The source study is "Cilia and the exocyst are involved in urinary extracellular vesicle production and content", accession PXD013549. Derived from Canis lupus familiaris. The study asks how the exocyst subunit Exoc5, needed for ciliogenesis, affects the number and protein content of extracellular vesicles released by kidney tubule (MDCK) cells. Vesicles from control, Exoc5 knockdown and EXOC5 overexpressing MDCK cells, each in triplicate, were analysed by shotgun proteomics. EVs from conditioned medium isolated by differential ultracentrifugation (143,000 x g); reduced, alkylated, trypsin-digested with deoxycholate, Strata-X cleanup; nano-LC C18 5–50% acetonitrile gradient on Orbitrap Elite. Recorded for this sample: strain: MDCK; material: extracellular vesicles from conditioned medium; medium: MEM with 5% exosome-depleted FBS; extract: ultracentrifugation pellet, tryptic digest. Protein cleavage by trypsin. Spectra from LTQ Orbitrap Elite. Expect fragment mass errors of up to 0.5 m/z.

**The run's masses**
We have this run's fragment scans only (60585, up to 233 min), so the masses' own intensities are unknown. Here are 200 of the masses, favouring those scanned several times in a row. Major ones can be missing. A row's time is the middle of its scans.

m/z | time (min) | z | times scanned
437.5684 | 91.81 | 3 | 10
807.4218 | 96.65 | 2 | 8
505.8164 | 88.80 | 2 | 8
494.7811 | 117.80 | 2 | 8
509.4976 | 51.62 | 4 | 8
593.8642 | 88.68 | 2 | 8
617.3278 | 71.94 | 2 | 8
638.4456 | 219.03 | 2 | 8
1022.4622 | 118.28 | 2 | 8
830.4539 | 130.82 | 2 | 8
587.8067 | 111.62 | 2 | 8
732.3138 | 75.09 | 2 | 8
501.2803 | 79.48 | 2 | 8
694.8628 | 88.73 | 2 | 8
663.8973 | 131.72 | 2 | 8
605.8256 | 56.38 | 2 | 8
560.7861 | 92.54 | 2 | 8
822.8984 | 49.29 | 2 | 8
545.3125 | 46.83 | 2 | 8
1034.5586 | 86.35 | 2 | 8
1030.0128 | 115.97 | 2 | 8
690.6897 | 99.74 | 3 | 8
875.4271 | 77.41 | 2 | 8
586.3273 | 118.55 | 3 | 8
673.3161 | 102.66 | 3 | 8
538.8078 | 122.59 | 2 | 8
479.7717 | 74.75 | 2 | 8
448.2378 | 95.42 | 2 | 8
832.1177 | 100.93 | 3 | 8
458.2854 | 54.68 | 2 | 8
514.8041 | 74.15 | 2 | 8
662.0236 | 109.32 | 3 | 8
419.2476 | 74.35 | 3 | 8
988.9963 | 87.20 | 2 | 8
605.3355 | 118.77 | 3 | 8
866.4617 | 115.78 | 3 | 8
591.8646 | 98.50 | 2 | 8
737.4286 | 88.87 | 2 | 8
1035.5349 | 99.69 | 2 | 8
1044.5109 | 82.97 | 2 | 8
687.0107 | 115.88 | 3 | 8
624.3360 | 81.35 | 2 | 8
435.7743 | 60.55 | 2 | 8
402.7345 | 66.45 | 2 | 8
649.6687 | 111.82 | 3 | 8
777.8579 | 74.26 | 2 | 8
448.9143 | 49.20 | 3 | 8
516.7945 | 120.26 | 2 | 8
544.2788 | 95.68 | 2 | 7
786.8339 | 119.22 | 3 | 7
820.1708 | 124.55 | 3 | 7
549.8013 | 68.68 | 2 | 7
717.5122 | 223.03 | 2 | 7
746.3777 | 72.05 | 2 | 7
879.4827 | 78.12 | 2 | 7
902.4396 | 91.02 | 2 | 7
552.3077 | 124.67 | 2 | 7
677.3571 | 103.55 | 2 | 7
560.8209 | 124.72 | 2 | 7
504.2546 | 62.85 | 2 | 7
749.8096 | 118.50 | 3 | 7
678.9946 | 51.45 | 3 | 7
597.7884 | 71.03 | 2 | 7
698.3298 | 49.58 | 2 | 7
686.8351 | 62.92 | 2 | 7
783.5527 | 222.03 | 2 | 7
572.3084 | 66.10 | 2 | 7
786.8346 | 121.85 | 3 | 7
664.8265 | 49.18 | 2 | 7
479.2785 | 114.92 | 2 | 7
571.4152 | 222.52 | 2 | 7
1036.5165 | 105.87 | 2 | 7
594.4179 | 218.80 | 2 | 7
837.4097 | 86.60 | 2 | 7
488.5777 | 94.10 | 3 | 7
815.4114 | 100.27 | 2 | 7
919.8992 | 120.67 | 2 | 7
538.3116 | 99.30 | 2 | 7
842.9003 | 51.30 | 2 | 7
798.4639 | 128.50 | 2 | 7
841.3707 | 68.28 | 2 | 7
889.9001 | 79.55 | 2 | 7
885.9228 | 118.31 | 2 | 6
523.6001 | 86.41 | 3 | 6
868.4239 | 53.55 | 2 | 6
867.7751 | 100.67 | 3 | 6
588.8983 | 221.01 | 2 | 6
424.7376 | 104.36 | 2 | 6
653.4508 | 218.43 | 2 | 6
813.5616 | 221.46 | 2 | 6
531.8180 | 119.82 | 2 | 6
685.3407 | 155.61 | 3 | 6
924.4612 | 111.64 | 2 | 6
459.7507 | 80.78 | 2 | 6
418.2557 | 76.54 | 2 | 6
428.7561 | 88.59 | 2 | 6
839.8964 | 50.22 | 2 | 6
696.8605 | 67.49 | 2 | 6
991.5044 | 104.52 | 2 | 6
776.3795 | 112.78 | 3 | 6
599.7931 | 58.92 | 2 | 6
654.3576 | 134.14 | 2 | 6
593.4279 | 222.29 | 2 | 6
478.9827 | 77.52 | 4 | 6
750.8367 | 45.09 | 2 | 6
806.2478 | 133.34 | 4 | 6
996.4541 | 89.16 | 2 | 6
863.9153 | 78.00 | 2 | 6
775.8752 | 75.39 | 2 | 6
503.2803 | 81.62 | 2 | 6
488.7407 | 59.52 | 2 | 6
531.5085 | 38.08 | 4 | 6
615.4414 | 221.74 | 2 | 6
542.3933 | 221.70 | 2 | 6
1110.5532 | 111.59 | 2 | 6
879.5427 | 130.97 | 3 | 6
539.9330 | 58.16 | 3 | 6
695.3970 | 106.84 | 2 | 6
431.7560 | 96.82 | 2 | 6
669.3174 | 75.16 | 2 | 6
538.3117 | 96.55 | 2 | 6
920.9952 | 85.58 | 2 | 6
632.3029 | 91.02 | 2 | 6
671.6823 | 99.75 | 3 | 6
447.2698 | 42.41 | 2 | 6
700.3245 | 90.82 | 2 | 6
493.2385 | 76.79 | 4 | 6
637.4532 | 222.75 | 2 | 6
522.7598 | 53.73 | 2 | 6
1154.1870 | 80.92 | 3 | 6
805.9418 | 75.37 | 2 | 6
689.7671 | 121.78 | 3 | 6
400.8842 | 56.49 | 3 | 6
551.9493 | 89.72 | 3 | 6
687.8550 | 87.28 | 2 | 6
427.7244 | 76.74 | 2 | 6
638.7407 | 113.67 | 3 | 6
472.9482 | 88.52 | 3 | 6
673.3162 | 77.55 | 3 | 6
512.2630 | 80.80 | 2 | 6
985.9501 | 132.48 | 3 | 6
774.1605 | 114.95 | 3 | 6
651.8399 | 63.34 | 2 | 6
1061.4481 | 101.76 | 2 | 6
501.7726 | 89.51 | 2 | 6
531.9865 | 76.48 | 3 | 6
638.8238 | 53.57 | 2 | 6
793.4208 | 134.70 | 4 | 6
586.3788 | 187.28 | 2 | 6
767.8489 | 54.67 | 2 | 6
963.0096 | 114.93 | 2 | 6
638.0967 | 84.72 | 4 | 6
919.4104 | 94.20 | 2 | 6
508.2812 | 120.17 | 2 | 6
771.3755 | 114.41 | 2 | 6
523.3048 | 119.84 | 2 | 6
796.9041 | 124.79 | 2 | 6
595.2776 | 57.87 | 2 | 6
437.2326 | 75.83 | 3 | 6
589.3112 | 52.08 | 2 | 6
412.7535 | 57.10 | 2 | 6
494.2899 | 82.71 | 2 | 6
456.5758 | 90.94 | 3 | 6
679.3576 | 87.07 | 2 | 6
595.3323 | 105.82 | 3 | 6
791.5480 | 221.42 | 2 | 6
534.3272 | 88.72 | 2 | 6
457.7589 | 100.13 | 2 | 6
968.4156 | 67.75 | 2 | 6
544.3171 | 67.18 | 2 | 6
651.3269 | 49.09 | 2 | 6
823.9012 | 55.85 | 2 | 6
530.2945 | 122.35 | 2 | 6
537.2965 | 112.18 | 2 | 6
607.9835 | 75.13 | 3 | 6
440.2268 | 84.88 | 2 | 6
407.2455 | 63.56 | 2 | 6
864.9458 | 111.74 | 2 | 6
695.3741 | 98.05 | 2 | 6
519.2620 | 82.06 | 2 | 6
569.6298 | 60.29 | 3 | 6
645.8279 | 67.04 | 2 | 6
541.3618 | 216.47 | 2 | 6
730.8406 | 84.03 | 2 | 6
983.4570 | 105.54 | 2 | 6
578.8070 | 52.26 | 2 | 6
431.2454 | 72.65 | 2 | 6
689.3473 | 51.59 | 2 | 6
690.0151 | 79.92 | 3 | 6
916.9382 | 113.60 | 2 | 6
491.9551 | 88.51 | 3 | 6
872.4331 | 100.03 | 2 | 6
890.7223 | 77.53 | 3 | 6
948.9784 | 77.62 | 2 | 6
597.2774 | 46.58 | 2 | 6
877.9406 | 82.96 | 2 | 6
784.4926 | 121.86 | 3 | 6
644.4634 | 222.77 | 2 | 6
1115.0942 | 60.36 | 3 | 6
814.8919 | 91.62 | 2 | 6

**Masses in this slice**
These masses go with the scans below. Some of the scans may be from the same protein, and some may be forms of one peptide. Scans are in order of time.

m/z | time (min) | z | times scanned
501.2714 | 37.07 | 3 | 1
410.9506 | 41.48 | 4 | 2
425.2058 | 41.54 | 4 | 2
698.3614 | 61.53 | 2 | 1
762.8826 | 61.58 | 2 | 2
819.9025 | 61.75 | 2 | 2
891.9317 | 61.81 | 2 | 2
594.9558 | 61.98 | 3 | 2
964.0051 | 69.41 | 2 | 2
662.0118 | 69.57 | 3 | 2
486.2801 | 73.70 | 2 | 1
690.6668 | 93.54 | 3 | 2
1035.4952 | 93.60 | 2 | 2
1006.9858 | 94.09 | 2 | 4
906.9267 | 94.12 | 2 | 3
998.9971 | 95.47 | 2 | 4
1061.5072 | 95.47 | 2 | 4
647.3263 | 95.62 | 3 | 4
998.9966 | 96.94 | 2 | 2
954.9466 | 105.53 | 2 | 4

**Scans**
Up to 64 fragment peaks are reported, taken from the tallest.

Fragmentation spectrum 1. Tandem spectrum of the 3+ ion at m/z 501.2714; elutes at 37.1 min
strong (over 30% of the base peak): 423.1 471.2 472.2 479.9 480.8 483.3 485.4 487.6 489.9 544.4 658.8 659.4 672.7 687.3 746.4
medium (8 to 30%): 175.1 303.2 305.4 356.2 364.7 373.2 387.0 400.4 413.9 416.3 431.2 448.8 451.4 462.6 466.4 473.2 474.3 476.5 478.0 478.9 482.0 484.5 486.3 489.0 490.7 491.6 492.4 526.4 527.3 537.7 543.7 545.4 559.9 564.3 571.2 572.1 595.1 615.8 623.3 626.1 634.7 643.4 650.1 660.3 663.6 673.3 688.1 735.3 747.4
Top candidate: [Carbamidomethyl]-KAEKELSDQIQR
Assignment confidence: very low, 35%
Other possibilities: K[Carbamidomethyl]AEKELSDQIQR (very low, 25%); KAEK[Carbamidomethyl]ELSDQIQR (very low, 5%); something else (very low, 35%)
Explained peaks under the best match: 175.1 y1, 303.2 y2, 416.3 y3, 544.4 y4, 659.4 y5, 746.4 y6, 623.3 y10^2, 658.8 y11^2, 643.4 b5, 479.9 b8^2, 545.4 y4+i, 660.3 y5+i, 747.4 y6+i

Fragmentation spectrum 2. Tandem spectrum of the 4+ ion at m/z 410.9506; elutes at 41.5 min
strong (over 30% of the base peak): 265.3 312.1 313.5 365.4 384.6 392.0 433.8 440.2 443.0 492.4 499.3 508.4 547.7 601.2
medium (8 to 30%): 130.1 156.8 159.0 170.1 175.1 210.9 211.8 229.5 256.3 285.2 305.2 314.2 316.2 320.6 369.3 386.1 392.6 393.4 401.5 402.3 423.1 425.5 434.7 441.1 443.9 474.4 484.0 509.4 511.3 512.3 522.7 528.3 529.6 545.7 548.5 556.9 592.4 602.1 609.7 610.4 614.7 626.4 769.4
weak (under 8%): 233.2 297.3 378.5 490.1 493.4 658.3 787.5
Top candidate: RKEDEVEEWQHR
Assignment confidence: high, 99%
Other possibilities: nothing close
Explained peaks: 175.1 y1, 312.1 y2, 156.8 y2^2, 440.2 y3, 626.4 y4, 378.5 y5^2, 443.0 y6^2, 492.4 y7^2, 556.9 y8^2, 285.2 b2, 265.3 b4^2, 658.3 b5, 508.4 b8^2, 601.2 b9^2, 511.3 b4-H2O, 512.3 b4-NH3, 499.3 b8-H2O^2, 386.1 a3, 159.0 imm W, 441.1 y3+i

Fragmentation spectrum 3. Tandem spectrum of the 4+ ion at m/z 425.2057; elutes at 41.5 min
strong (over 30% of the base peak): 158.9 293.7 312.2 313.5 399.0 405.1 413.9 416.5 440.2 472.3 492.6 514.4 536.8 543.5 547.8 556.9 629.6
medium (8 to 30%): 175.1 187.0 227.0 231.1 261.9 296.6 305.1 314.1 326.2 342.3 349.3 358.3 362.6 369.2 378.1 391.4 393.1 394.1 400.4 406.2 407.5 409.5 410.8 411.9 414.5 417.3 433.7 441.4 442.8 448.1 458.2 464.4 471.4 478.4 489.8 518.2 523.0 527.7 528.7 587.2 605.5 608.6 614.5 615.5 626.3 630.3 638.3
Compared with scan 2, this peptide measures about 57.02 Da heavier. Recurring here: that scan's y1, y2, y3, y4, y6^2, y7^2 and y8^2. Moved by the same mass, divided by the ion's charge: scan 2's b2 to 342.3, b4^2 to 293.7, b8^2 to 536.8, b9^2 to 629.6.
Top candidate: [Carbamidomethyl]-RKEDEVEEWQHR
Assignment confidence: medium, 65%
Other possibilities: RK[Carbamidomethyl]EDEVEEWQHR (very low, 15%); something else (very low, 20%)
Explained peaks under the best match: 175.1 y1, 312.2 y2, 440.2 y3, 626.3 y4, 442.8 y6^2, 492.6 y7^2, 556.9 y8^2, 614.5 y9^2, 342.3 b2, 471.4 b3, 293.7 b4^2, 472.3 b7^2, 536.8 b8^2, 629.6 b9^2, 358.3 b5^2 or b8^3, 158.9 imm W, 441.4 y3+i

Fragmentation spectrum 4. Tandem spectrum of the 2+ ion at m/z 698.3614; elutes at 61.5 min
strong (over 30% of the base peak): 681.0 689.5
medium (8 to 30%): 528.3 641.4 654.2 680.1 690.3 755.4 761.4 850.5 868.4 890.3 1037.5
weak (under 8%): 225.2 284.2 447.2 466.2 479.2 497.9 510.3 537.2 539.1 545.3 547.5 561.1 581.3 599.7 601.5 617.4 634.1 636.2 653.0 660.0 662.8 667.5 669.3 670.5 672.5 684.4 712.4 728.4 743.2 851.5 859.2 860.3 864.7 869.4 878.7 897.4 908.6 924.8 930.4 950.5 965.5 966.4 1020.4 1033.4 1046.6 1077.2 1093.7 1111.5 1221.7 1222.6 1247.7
Top candidate: QRQDIAFAYQR
Assignment confidence: high, 99%
Other possibilities: nothing close
Explained peaks: 466.2 y3, 537.2 y4, 755.4 y6, 868.4 y7, 1111.5 y9, 528.3 b4, 641.4 b5, 712.4 b6, 930.4 b8, 1221.7 b10, 850.5 y7-H2O, 965.5 y8-H2O, 510.3 b4-H2O, 689.5 precursor-H2O^2, 869.4 y7+i, 1222.6 b10+i

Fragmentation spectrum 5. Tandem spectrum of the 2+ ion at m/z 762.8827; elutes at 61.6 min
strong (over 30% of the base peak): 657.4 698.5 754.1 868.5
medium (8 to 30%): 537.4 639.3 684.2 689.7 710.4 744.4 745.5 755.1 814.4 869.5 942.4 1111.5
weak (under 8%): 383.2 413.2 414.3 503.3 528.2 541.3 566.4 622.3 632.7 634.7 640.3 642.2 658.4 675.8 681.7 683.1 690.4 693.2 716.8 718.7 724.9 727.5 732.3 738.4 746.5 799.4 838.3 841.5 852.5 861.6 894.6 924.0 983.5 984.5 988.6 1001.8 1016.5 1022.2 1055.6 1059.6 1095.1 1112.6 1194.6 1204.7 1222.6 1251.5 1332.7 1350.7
Compared with scan 4, this peptide measures about 129.04 Da heavier. The peaks in common include that scan's y4, y7 and y9. Shifted by that mass: scan 4's b4 to 657.4 (b5 here), b6 to 841.5 (b7 here), b8 to 1059.6 (b9 here), b10 to 1350.7 (b11 here).
Top candidate: EQRQDIAFAYQR
Assignment confidence: high, 99%
Other possibilities: nothing close
Explained peaks: 537.4 y4, 684.2 y5, 868.5 y7, 983.5 y8, 1111.5 y9, 698.5 y11^2, 657.4 b5, 841.5 b7, 988.6 b8, 1059.6 b9, 1222.6 b10, 1350.7 b11, 738.4 y6-NH3, 639.3 b5-H2O, 1204.7 b10-H2O, 1332.7 b11-H2O, 1194.6 a10, 754.1 precursor-H2O^2, 658.4 b5+i, 869.5 y7+i, 984.5 y8+i, 1112.6 y9+i

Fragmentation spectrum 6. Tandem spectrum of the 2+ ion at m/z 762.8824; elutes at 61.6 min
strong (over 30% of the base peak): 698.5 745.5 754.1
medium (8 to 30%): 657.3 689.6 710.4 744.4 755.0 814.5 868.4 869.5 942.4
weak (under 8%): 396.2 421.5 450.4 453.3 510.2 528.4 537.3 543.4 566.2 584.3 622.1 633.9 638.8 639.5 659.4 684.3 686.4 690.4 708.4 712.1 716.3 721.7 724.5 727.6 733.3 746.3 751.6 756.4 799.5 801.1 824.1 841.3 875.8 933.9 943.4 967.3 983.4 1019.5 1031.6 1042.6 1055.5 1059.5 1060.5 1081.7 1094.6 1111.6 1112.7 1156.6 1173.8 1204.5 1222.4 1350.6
The same precursor as scan 5 and at about the same time. Shared peaks include that scan's b9, b11, y4, y5, y7, y8, y9 and y11^2.
Top candidate: EQRQDIAFAYQR
Assignment confidence: high, 99%
Other possibilities: nothing close
Explained peaks: 537.3 y4, 684.3 y5, 868.4 y7, 983.4 y8, 1111.6 y9, 698.5 y11^2, 657.3 b5, 841.3 b7, 1059.5 b9, 1350.6 b11, 396.2 b3-H2O, 1204.5 b10-H2O, 754.1 precursor-H2O^2, 869.5 y7+i, 1112.7 y9+i

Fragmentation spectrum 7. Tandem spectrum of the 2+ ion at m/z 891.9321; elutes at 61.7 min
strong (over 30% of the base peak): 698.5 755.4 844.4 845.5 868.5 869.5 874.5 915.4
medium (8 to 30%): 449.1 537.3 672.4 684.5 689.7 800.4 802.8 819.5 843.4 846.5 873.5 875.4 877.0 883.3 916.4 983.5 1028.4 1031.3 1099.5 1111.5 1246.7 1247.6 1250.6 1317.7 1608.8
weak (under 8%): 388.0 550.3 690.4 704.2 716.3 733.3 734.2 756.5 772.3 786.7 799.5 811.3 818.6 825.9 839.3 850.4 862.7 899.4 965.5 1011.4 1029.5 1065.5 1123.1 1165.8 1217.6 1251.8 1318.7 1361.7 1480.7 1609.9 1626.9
Compared with scan 5, the neutral mass is about 258.10 Da heavier. The peaks in common include scan 5's y4, y5, y7, y8, y9 and y11^2. Moved by the same mass: scan 5's b5 to 915.4 (b7 here), b7 to 1099.5 (b9 here), b8 to 1246.7 (b10 here), b9 to 1317.7 (b11 here), b10 to 1480.7 (b12 here).
Top candidate: [Carbamidomethyl]-SNEQRQDIAFAYQR
Assignment confidence: medium, 70%
Other possibilities: something else (very low, 30%)
Explained peaks: 537.3 y4, 684.5 y5, 755.4 y6, 868.5 y7, 983.5 y8, 1111.5 y9, 698.5 y11^2, 388.0 b3, 672.4 b5, 800.4 b6, 915.4 b7, 1028.4 b8, 1099.5 b9, 550.3 b9^2, 1246.7 b10, 1317.7 b11, 1480.7 b12, 1608.8 b13, 850.4 y7-H2O, 965.5 y8-H2O, 1250.6 y10-NH3, 1011.4 b8-NH3, 772.3 a6, 756.5 y6+i, 869.5 y7+i, 916.4 b7+i, 1029.5 b8+i, 1247.6 b10+i, 1318.7 b11+i, 1609.9 b13+i

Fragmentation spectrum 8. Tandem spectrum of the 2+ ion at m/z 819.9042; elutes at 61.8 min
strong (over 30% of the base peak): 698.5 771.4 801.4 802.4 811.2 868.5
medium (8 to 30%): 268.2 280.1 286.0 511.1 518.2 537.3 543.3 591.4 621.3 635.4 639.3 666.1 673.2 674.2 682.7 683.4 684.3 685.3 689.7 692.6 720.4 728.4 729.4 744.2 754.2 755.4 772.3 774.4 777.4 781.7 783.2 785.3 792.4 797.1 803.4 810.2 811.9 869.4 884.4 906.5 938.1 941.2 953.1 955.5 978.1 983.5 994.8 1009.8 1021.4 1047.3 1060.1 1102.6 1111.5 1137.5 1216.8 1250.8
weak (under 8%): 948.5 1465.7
Against scan 5, the neutral mass is about 114.04 Da heavier. The peaks in common include that scan's y4, y5, y7, y8, y9 and y11^2. Shifted by that mass: that scan's b5 to 771.4 (b6 here), b7 to 955.5 (b8 here), b8 to 1102.6 (b9 here).
Top candidate: NEQRQDIAFAYQR
Assignment confidence: high, 99%
Other possibilities: nothing close
Explained peaks: 537.3 y4, 684.3 y5, 755.4 y6, 868.5 y7, 983.5 y8, 1111.5 y9, 698.5 y11^2, 771.4 b6, 884.4 b7, 955.5 b8, 1102.6 b9, 511.1 b4-NH3, 639.3 b5-NH3, 811.2 precursor-H2O^2, 685.3 y5+i, 772.3 b6+i, 869.4 y7+i

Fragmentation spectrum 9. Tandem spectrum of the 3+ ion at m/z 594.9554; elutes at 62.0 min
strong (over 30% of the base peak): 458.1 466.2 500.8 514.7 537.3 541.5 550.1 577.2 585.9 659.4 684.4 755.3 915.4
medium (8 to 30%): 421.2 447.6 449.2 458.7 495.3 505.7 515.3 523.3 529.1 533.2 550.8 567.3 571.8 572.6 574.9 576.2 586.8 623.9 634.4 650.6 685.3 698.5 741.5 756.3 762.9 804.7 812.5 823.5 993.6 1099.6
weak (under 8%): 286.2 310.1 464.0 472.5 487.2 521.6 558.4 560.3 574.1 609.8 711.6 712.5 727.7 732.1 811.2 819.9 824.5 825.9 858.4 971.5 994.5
Relative to scan 8, this peptide measures about 144.05 Da heavier. The peaks in common include scan 8's y4, y5, y6 and y11^2. Moved by the same mass: that scan's b6 to 915.4 (b7 here), b8 to 1099.6 (b9 here).
Top candidate: [Carbamidomethyl]-SNEQRQDIAFAYQR
Assignment confidence: fairly high, 85%
Other possibilities: something else (very low, 15%)
Explained peaks: 466.2 y3, 537.3 y4, 684.4 y5, 755.3 y6, 634.4 y10^2, 698.5 y11^2, 762.9 y12^2, 819.9 y13^2, 915.4 b7, 458.1 b7^2, 514.7 b8^2, 1099.6 b9, 550.1 b9^2, 623.9 b10^2, 659.4 b11^2, 804.7 b13^2, 286.2 y2-NH3, 505.7 b8-H2O^2, 449.2 y3-NH3 or b7-H2O^2, 685.3 y5+i, 756.3 y6+i

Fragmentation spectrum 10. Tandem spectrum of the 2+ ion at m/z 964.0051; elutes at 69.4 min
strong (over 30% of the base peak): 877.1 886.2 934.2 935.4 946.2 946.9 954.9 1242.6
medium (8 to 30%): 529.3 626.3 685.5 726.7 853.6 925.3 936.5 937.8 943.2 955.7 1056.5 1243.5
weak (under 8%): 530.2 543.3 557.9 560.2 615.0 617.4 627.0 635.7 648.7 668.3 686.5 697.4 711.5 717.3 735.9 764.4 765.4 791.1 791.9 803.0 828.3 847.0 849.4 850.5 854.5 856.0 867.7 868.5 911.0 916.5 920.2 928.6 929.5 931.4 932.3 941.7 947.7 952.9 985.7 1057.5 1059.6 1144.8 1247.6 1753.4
Top candidate: AQEEAERLEADRVAALR
Assignment confidence: fairly high, 90%
Other possibilities: nothing close
Explained peaks: 529.3 y5, 685.5 y6, 928.6 y16^2, 1056.5 b9, 1242.6 b11, 877.1 b16^2, 668.3 y6-NH3, 853.6 y8-H2O, 626.3 y11-H2O^2, 954.9 precursor-H2O^2, 530.2 y5+i, 686.5 y6+i, 1057.5 b9+i, 1243.5 b11+i

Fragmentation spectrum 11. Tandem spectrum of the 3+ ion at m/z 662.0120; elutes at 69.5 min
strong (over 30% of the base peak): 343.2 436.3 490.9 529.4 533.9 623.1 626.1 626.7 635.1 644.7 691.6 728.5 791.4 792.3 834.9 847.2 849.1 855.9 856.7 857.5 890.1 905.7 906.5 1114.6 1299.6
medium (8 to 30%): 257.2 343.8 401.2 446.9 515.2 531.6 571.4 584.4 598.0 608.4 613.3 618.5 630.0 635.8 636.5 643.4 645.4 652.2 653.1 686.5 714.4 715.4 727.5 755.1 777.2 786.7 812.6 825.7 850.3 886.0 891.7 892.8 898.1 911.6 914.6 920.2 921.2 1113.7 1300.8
Relative to scan 10, the neutral mass is about 57.02 Da heavier. Shared peaks include scan 10's y5. Shifted by that mass, divided by the ion's charge: that scan's b11 to 1299.6, b16^2 to 905.7.
Top candidate: [Carbamidomethyl]-AQEEAERLEADRVAALR
Assignment confidence: medium, 70%
Other possibilities: something else (very low, 30%)
Explained peaks: 529.4 y5, 343.2 y6^2, 1113.7 y10, 635.8 y11^2, 490.9 y13^3, 533.9 y14^3, 257.2 b2, 515.2 b4, 1299.6 b11, 728.5 b12^2, 849.1 b15^2, 905.7 b16^2, 436.3 y8^2 or b7^2, 1300.8 b11+i

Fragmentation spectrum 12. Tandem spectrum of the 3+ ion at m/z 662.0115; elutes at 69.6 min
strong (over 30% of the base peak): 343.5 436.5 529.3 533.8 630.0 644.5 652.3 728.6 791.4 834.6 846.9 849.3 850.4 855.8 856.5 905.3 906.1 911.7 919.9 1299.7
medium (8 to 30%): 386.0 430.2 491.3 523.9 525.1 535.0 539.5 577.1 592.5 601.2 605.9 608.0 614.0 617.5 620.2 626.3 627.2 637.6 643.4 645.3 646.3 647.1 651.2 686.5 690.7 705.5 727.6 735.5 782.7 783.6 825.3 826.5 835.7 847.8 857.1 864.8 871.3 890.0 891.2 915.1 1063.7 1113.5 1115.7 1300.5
Against scan 10, this peptide measures about 57.02 Da heavier. The peaks in common include scan 10's y5. Moved by the same mass, divided by the ion's charge: scan 10's b11 to 1299.7, b16^2 to 905.3.
Top candidate: [Carbamidomethyl]-AQEEAERLEADRVAALR
Assignment confidence: medium, 75%
Other possibilities: something else (very low, 25%)
Explained peaks: 430.2 y4, 529.3 y5, 343.5 y6^2, 735.5 y13^2, 533.8 y14^3, 864.8 y15^2, 386.0 b3, 871.3 b7, 1299.7 b11, 728.6 b12^2, 849.3 b15^2, 905.3 b16^2, 436.5 y8^2 or b7^2, 1113.5 b9 or y10, 1300.5 b11+i

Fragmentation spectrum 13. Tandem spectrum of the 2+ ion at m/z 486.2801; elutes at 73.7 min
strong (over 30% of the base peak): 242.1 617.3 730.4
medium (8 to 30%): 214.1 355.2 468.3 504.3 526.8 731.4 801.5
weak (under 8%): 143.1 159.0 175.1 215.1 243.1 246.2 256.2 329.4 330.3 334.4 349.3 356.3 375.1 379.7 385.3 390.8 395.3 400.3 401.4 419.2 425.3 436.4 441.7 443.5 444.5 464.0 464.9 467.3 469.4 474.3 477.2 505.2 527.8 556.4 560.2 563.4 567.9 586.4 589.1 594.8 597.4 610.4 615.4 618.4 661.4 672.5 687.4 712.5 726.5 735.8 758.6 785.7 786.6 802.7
Top candidate: [Carbamidomethyl]-IALLEEAR
Assignment confidence: fairly high, 85%
Other possibilities: something else (very low, 15%)
Explained peaks: 246.2 y2, 375.1 y3, 504.3 y4, 617.3 y5, 730.4 y6, 801.5 y7, 401.4 y7^2, 242.1 b2, 355.2 b3, 468.3 b4, 597.4 b5, 726.5 b6, 143.1 a1, 214.1 a2, 356.3 b3+i, 469.4 b4+i, 505.2 y4+i, 618.4 y5+i, 731.4 y6+i, 802.7 y7+i

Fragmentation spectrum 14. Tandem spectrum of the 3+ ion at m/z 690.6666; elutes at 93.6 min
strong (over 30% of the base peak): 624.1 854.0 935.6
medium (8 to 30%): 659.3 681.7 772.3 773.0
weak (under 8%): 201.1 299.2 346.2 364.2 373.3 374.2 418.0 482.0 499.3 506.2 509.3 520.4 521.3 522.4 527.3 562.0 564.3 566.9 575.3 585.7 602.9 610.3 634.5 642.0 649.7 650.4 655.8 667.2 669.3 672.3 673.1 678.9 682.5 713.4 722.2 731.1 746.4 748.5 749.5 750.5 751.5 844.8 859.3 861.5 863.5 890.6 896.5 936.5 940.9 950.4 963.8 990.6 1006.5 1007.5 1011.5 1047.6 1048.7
Top candidate: SLYYYIQQDTKGD[Carbamidomethyl]YQK
Assignment confidence: very low, 20%
Other possibilities: SLYYYIQQDTK[Carbamidomethyl]GDYQK (very low, 10%); something else (medium, 70%)
Explained peaks under the best match: 610.3 y4, 896.5 y7, 1011.5 y8, 506.2 y8^2, 634.5 y10^2, 772.3 y12^2, 854.0 y13^2, 935.6 y14^2, 624.1 y14^3, 201.1 b2, 364.2 b3, 527.3 b4, 731.1 b12^2, 681.7 y11-H2O^2, 346.2 b3-H2O

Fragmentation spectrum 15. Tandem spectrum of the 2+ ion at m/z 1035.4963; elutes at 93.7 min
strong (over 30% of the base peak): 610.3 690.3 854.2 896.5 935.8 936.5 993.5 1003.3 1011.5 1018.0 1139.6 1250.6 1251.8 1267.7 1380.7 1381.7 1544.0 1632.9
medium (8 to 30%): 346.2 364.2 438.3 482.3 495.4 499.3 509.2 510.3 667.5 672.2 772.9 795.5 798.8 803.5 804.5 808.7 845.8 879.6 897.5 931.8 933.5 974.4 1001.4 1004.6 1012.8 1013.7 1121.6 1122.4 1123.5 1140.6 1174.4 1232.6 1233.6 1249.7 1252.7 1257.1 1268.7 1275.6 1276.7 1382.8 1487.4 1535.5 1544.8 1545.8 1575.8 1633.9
Top candidate: SLYYYIQQDTK[Carbamidomethyl]GDYQK
Assignment confidence: low, 55%
Other possibilities: SLYYYIQQDTKGD[Carbamidomethyl]YQK (very low, 15%); something else (very low, 30%)
Explained peaks under the best match: 438.3 y3, 610.3 y5, 795.5 y6, 896.5 y7, 1011.5 y8, 1139.6 y9, 1267.7 y10, 1380.7 y11, 854.2 y13^2, 935.8 y14^2, 364.2 b3, 690.3 b5, 803.5 b6, 1275.6 b10, 1632.9 b13, 1121.6 y9-H2O, 1250.6 y10-NH3, 346.2 b3-H2O, 499.3 a4, 804.5 b6+i, 897.5 y7+i, 1140.6 y9+i, 1268.7 y10+i, 1276.7 b10+i, 1381.7 y11+i, 1633.9 b13+i

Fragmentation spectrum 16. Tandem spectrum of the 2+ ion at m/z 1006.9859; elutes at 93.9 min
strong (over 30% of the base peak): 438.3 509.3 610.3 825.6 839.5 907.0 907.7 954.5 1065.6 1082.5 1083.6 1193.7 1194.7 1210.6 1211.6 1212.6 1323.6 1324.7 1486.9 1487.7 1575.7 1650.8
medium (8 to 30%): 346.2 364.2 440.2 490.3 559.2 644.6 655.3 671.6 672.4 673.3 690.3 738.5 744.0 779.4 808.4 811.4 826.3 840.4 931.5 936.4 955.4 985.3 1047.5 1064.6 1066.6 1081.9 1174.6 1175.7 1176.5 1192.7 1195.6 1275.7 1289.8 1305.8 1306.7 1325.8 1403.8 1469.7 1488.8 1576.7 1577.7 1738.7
Top candidate: SLYYYIQQDTKGDYQK
Assignment confidence: high, 99%
Other possibilities: nothing close
Explained peaks: 438.3 y3, 610.3 y5, 738.5 y6, 839.5 y7, 954.5 y8, 1082.5 y9, 1210.6 y10, 1323.6 y11, 1486.9 y12, 744.0 y12^2, 825.6 y13^2, 907.0 y14^2, 364.2 b3, 690.3 b5, 931.5 b7, 1174.6 b9, 1275.7 b10, 1403.8 b11, 1575.7 b13, 1738.7 b14, 936.4 y8-H2O, 1064.6 y9-H2O, 1192.7 y10-H2O, 1306.7 y11-NH3, 1469.7 y12-NH3, 346.2 b3-H2O, 509.3 b4-H2O, 672.4 b5-H2O, 840.4 y7+i, 955.4 y8+i, 1083.6 y9+i, 1487.7 y12+i, 1576.7 b13+i

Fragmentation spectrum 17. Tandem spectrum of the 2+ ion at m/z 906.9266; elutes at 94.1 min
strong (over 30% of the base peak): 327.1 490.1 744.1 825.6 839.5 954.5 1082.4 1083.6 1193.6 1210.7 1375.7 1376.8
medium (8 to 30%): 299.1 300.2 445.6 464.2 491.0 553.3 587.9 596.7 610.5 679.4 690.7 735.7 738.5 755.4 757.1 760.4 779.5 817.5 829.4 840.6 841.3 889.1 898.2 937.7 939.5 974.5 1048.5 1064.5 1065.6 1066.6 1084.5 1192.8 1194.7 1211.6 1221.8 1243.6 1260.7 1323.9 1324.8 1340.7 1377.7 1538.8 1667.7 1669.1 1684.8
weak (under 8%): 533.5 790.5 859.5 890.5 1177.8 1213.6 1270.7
Compared with scan 16, the neutral mass is about 200.12 Da lighter. The peaks in common include that scan's y6, y7, y8, y9, y10, y11, y12^2 and y13^2. Shifted by that mass: scan 16's b5 to 490.1 (b3 here), b9 to 974.5 (b7 here), b13 to 1375.7 (b11 here), b14 to 1538.8 (b12 here).
Top candidate: YYYIQQDTKGDYQK
Assignment confidence: high, 99%
Other possibilities: nothing close
Explained peaks: 553.3 y4, 610.5 y5, 738.5 y6, 839.5 y7, 954.5 y8, 1082.4 y9, 1210.7 y10, 1323.9 y11, 744.1 y12^2, 825.6 y13^2, 327.1 b2, 490.1 b3, 859.5 b6, 974.5 b7, 1260.7 b10, 1375.7 b11, 1538.8 b12, 1064.5 y9-H2O, 1065.6 y9-NH3, 1193.6 y10-NH3, 841.3 b6-H2O, 1243.6 b10-NH3, 299.1 a2, 898.2 precursor-H2O^2, 840.6 y7+i, 1194.7 y10-NH3+i, 1211.6 y10+i, 1324.8 y11+i, 1376.8 b11+i

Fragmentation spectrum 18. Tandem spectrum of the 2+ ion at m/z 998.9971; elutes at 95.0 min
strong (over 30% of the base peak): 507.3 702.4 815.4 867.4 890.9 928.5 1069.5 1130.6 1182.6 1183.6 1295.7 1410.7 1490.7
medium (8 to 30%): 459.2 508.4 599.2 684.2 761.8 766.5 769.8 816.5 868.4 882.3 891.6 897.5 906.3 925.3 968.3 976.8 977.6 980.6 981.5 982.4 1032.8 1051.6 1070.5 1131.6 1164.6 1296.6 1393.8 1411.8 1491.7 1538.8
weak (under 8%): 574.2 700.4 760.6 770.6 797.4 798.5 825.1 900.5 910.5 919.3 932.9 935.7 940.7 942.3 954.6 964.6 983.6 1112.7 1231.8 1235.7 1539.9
Top candidate: unknown

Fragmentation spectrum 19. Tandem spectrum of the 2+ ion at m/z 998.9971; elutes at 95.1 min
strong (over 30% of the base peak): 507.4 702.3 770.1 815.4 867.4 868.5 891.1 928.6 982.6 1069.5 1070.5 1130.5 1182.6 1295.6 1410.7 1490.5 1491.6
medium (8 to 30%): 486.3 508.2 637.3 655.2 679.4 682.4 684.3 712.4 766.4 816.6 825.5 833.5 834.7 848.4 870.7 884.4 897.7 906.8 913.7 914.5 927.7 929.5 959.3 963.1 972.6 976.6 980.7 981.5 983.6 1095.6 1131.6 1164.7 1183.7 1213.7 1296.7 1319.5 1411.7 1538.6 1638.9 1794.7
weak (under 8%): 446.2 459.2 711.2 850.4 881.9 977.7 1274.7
Top candidate: no peptide assigned

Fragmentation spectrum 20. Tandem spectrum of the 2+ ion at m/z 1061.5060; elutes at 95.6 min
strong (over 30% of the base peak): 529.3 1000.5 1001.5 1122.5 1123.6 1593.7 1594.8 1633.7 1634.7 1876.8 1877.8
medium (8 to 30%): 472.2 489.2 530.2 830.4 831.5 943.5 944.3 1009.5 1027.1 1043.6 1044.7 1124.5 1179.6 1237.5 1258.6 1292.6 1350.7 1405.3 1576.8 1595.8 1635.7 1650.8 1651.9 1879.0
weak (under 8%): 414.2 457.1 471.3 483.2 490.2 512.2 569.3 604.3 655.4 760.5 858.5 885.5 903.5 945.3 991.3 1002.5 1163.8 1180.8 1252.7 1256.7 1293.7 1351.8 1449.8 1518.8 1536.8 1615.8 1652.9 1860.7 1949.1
Top candidate: [Carbamidomethyl]-RAEDGSVIDYELIDQDAR
Assignment confidence: low, 60%
Other possibilities: RAE[Carbamidomethyl]DGSVIDYELIDQDAR (very low, 10%); RAED[Carbamidomethyl]GSVIDYELIDQDAR (very low, 5%); something else (very low, 25%)
Explained peaks under the best match: 489.2 y4, 604.3 y5, 830.4 y7, 1122.5 y9, 1237.5 y10, 1350.7 y11, 1449.8 y12, 1536.8 y13, 1593.7 y14, 414.2 b3, 529.3 b4, 885.5 b8, 1000.5 b9, 1292.6 b11, 1633.7 b14, 1876.8 b16, 471.3 y4-H2O, 472.2 y4-NH3, 1576.8 y14-NH3, 512.2 b4-NH3, 569.3 b5-NH3, 655.4 b6-H2O, 1615.8 b14-H2O, 490.2 y4+i, 530.2 b4+i, 831.5 y7+i, 1001.5 b9+i, 1123.6 y9+i, 1293.7 b11+i, 1351.8 y11+i, 1594.8 y14+i, 1634.7 b14+i, 1877.8 b16+i

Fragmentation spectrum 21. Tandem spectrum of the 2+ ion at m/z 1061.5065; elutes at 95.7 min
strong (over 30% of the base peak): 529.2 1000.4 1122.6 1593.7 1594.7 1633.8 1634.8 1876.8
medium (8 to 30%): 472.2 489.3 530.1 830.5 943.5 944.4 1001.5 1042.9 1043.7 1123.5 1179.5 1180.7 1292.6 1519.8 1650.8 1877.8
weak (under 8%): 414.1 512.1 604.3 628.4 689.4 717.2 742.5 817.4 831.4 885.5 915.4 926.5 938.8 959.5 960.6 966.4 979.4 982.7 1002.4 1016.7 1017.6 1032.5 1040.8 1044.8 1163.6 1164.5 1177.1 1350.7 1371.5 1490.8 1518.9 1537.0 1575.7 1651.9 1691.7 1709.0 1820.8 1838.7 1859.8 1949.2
Top candidate: [Carbamidomethyl]-RAEDGSVIDYELIDQDAR
Assignment confidence: medium, 70%
Other possibilities: something else (very low, 30%)
Explained peaks: 489.3 y4, 604.3 y5, 717.2 y6, 830.5 y7, 959.5 y8, 1122.6 y9, 1350.7 y11, 1593.7 y14, 414.1 b3, 529.2 b4, 885.5 b8, 1000.4 b9, 1163.6 b10, 1292.6 b11, 1633.8 b14, 817.4 b14^2, 1876.8 b16, 472.2 y4-NH3, 1519.8 y13-NH3, 1820.8 y16-NH3, 512.1 b4-NH3, 1859.8 b16-NH3, 1490.8 a13, 530.1 b4+i, 831.4 y7+i, 1001.5 b9+i, 1123.5 y9+i, 1594.7 y14+i, 1634.8 b14+i, 1877.8 b16+i

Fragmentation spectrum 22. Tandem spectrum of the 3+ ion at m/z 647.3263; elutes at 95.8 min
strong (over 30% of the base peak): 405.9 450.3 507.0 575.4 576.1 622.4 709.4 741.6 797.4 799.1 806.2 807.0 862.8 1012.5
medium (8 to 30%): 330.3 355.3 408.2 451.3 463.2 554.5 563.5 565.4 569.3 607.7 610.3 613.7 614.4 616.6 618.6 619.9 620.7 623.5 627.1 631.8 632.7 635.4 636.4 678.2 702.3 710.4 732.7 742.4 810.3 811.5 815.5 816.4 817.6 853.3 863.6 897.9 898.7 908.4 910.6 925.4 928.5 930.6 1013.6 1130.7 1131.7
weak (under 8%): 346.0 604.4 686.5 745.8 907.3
Top candidate: TDLEKDIISDTSGDFRK
Assignment confidence: high, 99%
Other possibilities: nothing close
Explained peaks: 450.3 y3, 565.4 y4, 622.4 y5, 709.4 y6, 355.3 y6^2, 405.9 y7^2, 925.4 y8, 463.2 y8^2, 1012.5 y9, 507.0 y9^2, 563.5 y10^2, 619.9 y11^2, 741.6 y13^2, 806.2 y14^2, 862.8 y15^2, 575.4 y15^3, 330.3 b3, 702.3 b6, 815.5 b7, 928.5 b8, 1130.7 b10, 616.6 b11^2, 745.8 b14^2, 897.9 b16^2, 604.4 y5-H2O, 569.3 b5-H2O, 810.3 y7 or b15-H2O^2, 451.3 y3+i, 623.5 y5+i, 710.4 y6+i, 816.4 b7+i, 1013.6 y9+i, 1131.7 b10+i

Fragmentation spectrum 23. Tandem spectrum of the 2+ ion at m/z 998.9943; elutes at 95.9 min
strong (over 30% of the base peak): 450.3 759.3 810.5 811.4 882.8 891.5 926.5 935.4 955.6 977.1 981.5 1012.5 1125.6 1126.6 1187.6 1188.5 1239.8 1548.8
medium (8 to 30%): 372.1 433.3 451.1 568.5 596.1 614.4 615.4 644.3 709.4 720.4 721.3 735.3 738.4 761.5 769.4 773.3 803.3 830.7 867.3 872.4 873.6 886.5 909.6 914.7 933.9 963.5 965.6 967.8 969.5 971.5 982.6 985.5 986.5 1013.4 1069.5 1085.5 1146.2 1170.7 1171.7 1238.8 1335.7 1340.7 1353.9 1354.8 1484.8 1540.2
Top candidate: TDLEK[Carbamidomethyl]DIISDTSGDFRK
Assignment confidence: very low, 35%
Other possibilities: [Carbamidomethyl]-TDLEKDIISDTSGDFRK (very low, 25%); TD[Carbamidomethyl]LEKDIISDTSGDFRK (very low, 5%); TDLE[Carbamidomethyl]KDIISDTSGDFRK (very low, 5%); something else (very low, 30%)
Explained peaks under the best match: 450.3 y3, 709.4 y6, 810.5 y7, 1012.5 y9, 1125.6 y10, 644.3 b5, 759.3 b6, 872.4 b7, 985.5 b8, 1187.6 b10, 433.3 y3-NH3, 1335.7 y12-H2O, 986.5 b8+i, 1013.4 y9+i

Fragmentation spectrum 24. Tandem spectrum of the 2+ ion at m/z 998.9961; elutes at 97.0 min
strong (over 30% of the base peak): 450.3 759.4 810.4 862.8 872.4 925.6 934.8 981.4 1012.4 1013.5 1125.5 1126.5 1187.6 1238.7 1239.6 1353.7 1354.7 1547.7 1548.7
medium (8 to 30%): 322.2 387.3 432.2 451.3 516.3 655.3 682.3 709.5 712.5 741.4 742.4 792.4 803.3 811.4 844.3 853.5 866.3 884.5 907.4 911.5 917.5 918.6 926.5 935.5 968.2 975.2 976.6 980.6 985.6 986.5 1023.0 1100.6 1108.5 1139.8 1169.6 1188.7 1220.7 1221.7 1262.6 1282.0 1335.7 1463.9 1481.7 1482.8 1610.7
Compared with scan 22, this peptide measures about 57.02 Da heavier. Shared peaks include scan 22's y3, y6, y8, y9 and y15^2. Moved by the same mass: scan 22's b3 to 387.3, b6 to 759.4, b7 to 872.4, b8 to 985.6, b10 to 1187.6.
Top candidate: [Carbamidomethyl]-TDLEKDIISDTSGDFRK
Assignment confidence: medium, 70%
Other possibilities: something else (very low, 30%)
Explained peaks: 450.3 y3, 709.5 y6, 810.4 y7, 925.6 y8, 1012.4 y9, 1125.5 y10, 1238.7 y11, 1353.7 y12, 1481.7 y13, 1610.7 y14, 862.8 y15^2, 387.3 b3, 516.3 b4, 759.4 b6, 872.4 b7, 985.6 b8, 1187.6 b10, 1547.7 b14, 432.2 y3-H2O, 792.4 y7-H2O, 907.4 y8-H2O, 1108.5 y10-NH3, 1220.7 y11-H2O, 1335.7 y12-H2O, 741.4 b6-H2O, 1169.6 b10-H2O, 451.3 y3+i, 742.4 b6-H2O+i, 811.4 y7+i, 926.5 y8+i, 986.5 b8+i, 1013.5 y9+i, 1126.5 y10+i, 1188.7 b10+i, 1221.7 y11-H2O+i, 1239.6 y11+i, 1354.7 y12+i, 1482.8 y13+i, 1548.7 b14+i

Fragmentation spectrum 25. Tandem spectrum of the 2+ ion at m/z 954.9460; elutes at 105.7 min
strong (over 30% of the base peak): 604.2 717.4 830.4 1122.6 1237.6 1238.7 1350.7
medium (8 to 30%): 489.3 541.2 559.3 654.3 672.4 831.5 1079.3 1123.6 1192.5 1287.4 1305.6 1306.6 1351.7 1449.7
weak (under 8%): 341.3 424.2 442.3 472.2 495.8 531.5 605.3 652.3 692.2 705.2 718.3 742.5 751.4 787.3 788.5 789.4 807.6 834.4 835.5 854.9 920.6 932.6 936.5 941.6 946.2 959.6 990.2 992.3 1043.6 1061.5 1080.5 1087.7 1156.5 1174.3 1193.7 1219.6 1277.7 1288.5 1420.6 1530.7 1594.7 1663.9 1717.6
Top candidate: AEDGSVIDYELIDQDAR
Assignment confidence: high, 99%
Other possibilities: nothing close
Explained peaks: 489.3 y4, 604.2 y5, 717.4 y6, 830.4 y7, 959.6 y8, 1122.6 y9, 1237.6 y10, 1350.7 y11, 1449.7 y12, 854.9 y15^2, 559.3 b6, 672.4 b7, 787.3 b8, 1079.3 b10, 1192.5 b11, 1305.6 b12, 1420.6 b13, 472.2 y4-NH3, 941.6 y8-H2O, 1219.6 y10-H2O, 442.3 b5-H2O, 541.2 b6-H2O, 654.3 b7-H2O, 1061.5 b10-H2O, 1530.7 b14-H2O, 1277.7 a12, 605.3 y5+i, 718.3 y6+i, 831.5 y7+i, 1080.5 b10+i, 1123.6 y9+i, 1238.7 y10+i, 1306.6 b12+i, 1351.7 y11+i

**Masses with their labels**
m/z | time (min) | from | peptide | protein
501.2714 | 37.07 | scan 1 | [Carbamidomethyl]-KAEKELSDQIQR (only a guess) | EZR, if the peptide is right
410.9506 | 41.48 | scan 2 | RKEDEVEEWQHR | EZR
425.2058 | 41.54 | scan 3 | [Carbamidomethyl]-RKEDEVEEWQHR (site uncertain) | EZR
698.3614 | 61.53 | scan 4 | QRQDIAFAYQR | ANXA2
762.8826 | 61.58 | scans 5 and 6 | EQRQDIAFAYQR | ANXA2
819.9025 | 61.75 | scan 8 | NEQRQDIAFAYQR | ANXA2
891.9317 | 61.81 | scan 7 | [Carbamidomethyl]-SNEQRQDIAFAYQR (uncertain) | ANXA2, if the peptide is right
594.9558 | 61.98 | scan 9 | [Carbamidomethyl]-SNEQRQDIAFAYQR | ANXA2
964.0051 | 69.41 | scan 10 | AQEEAERLEADRVAALR | EZR
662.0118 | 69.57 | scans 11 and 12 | [Carbamidomethyl]-AQEEAERLEADRVAALR (uncertain) | EZR, if the peptide is right
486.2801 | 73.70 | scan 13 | [Carbamidomethyl]-IALLEEAR | EZR
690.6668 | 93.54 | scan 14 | SLYYYIQQDTKGD[Carbamidomethyl]YQK (only a guess) | ANXA2, if the peptide is right
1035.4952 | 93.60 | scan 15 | SLYYYIQQDTK[Carbamidomethyl]GDYQK (uncertain) | ANXA2, if the peptide is right
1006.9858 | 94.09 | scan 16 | SLYYYIQQDTKGDYQK | ANXA2
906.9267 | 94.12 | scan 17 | YYYIQQDTKGDYQK | ANXA2
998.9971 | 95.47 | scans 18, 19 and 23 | TDLEK[Carbamidomethyl]DIISDTSGDFRK (only a guess) | ANXA2, if the peptide is right
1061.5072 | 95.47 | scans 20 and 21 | [Carbamidomethyl]-RAEDGSVIDYELIDQDAR (uncertain) | ANXA2, if the peptide is right
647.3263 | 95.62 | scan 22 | TDLEKDIISDTSGDFRK | ANXA2
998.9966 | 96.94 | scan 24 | [Carbamidomethyl]-TDLEKDIISDTSGDFRK (uncertain) | ANXA2, if the peptide is right
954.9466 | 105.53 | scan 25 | AEDGSVIDYELIDQDAR | ANXA2

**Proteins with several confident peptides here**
- Scans 2, 3, 10 and 13: 3 peptides of Ezrin (EZR, A0A8C0NG72). These scans cover residues 382-398, 428-435 and 437-448 of its 589 residues. Scans 1, 11 and 12 may belong here too.
- Scans 4, 5, 6, 8, 9, 16, 17, 22 and 25: 8 peptides of Annexin A2 (ANXA2, Q6TEQ7). These scans cover residues 64-77, 153-169, 180-196 and 314-329 of its 339 residues. Scans 7, 14, 15, 20, 21, 23 and 24 may belong here too.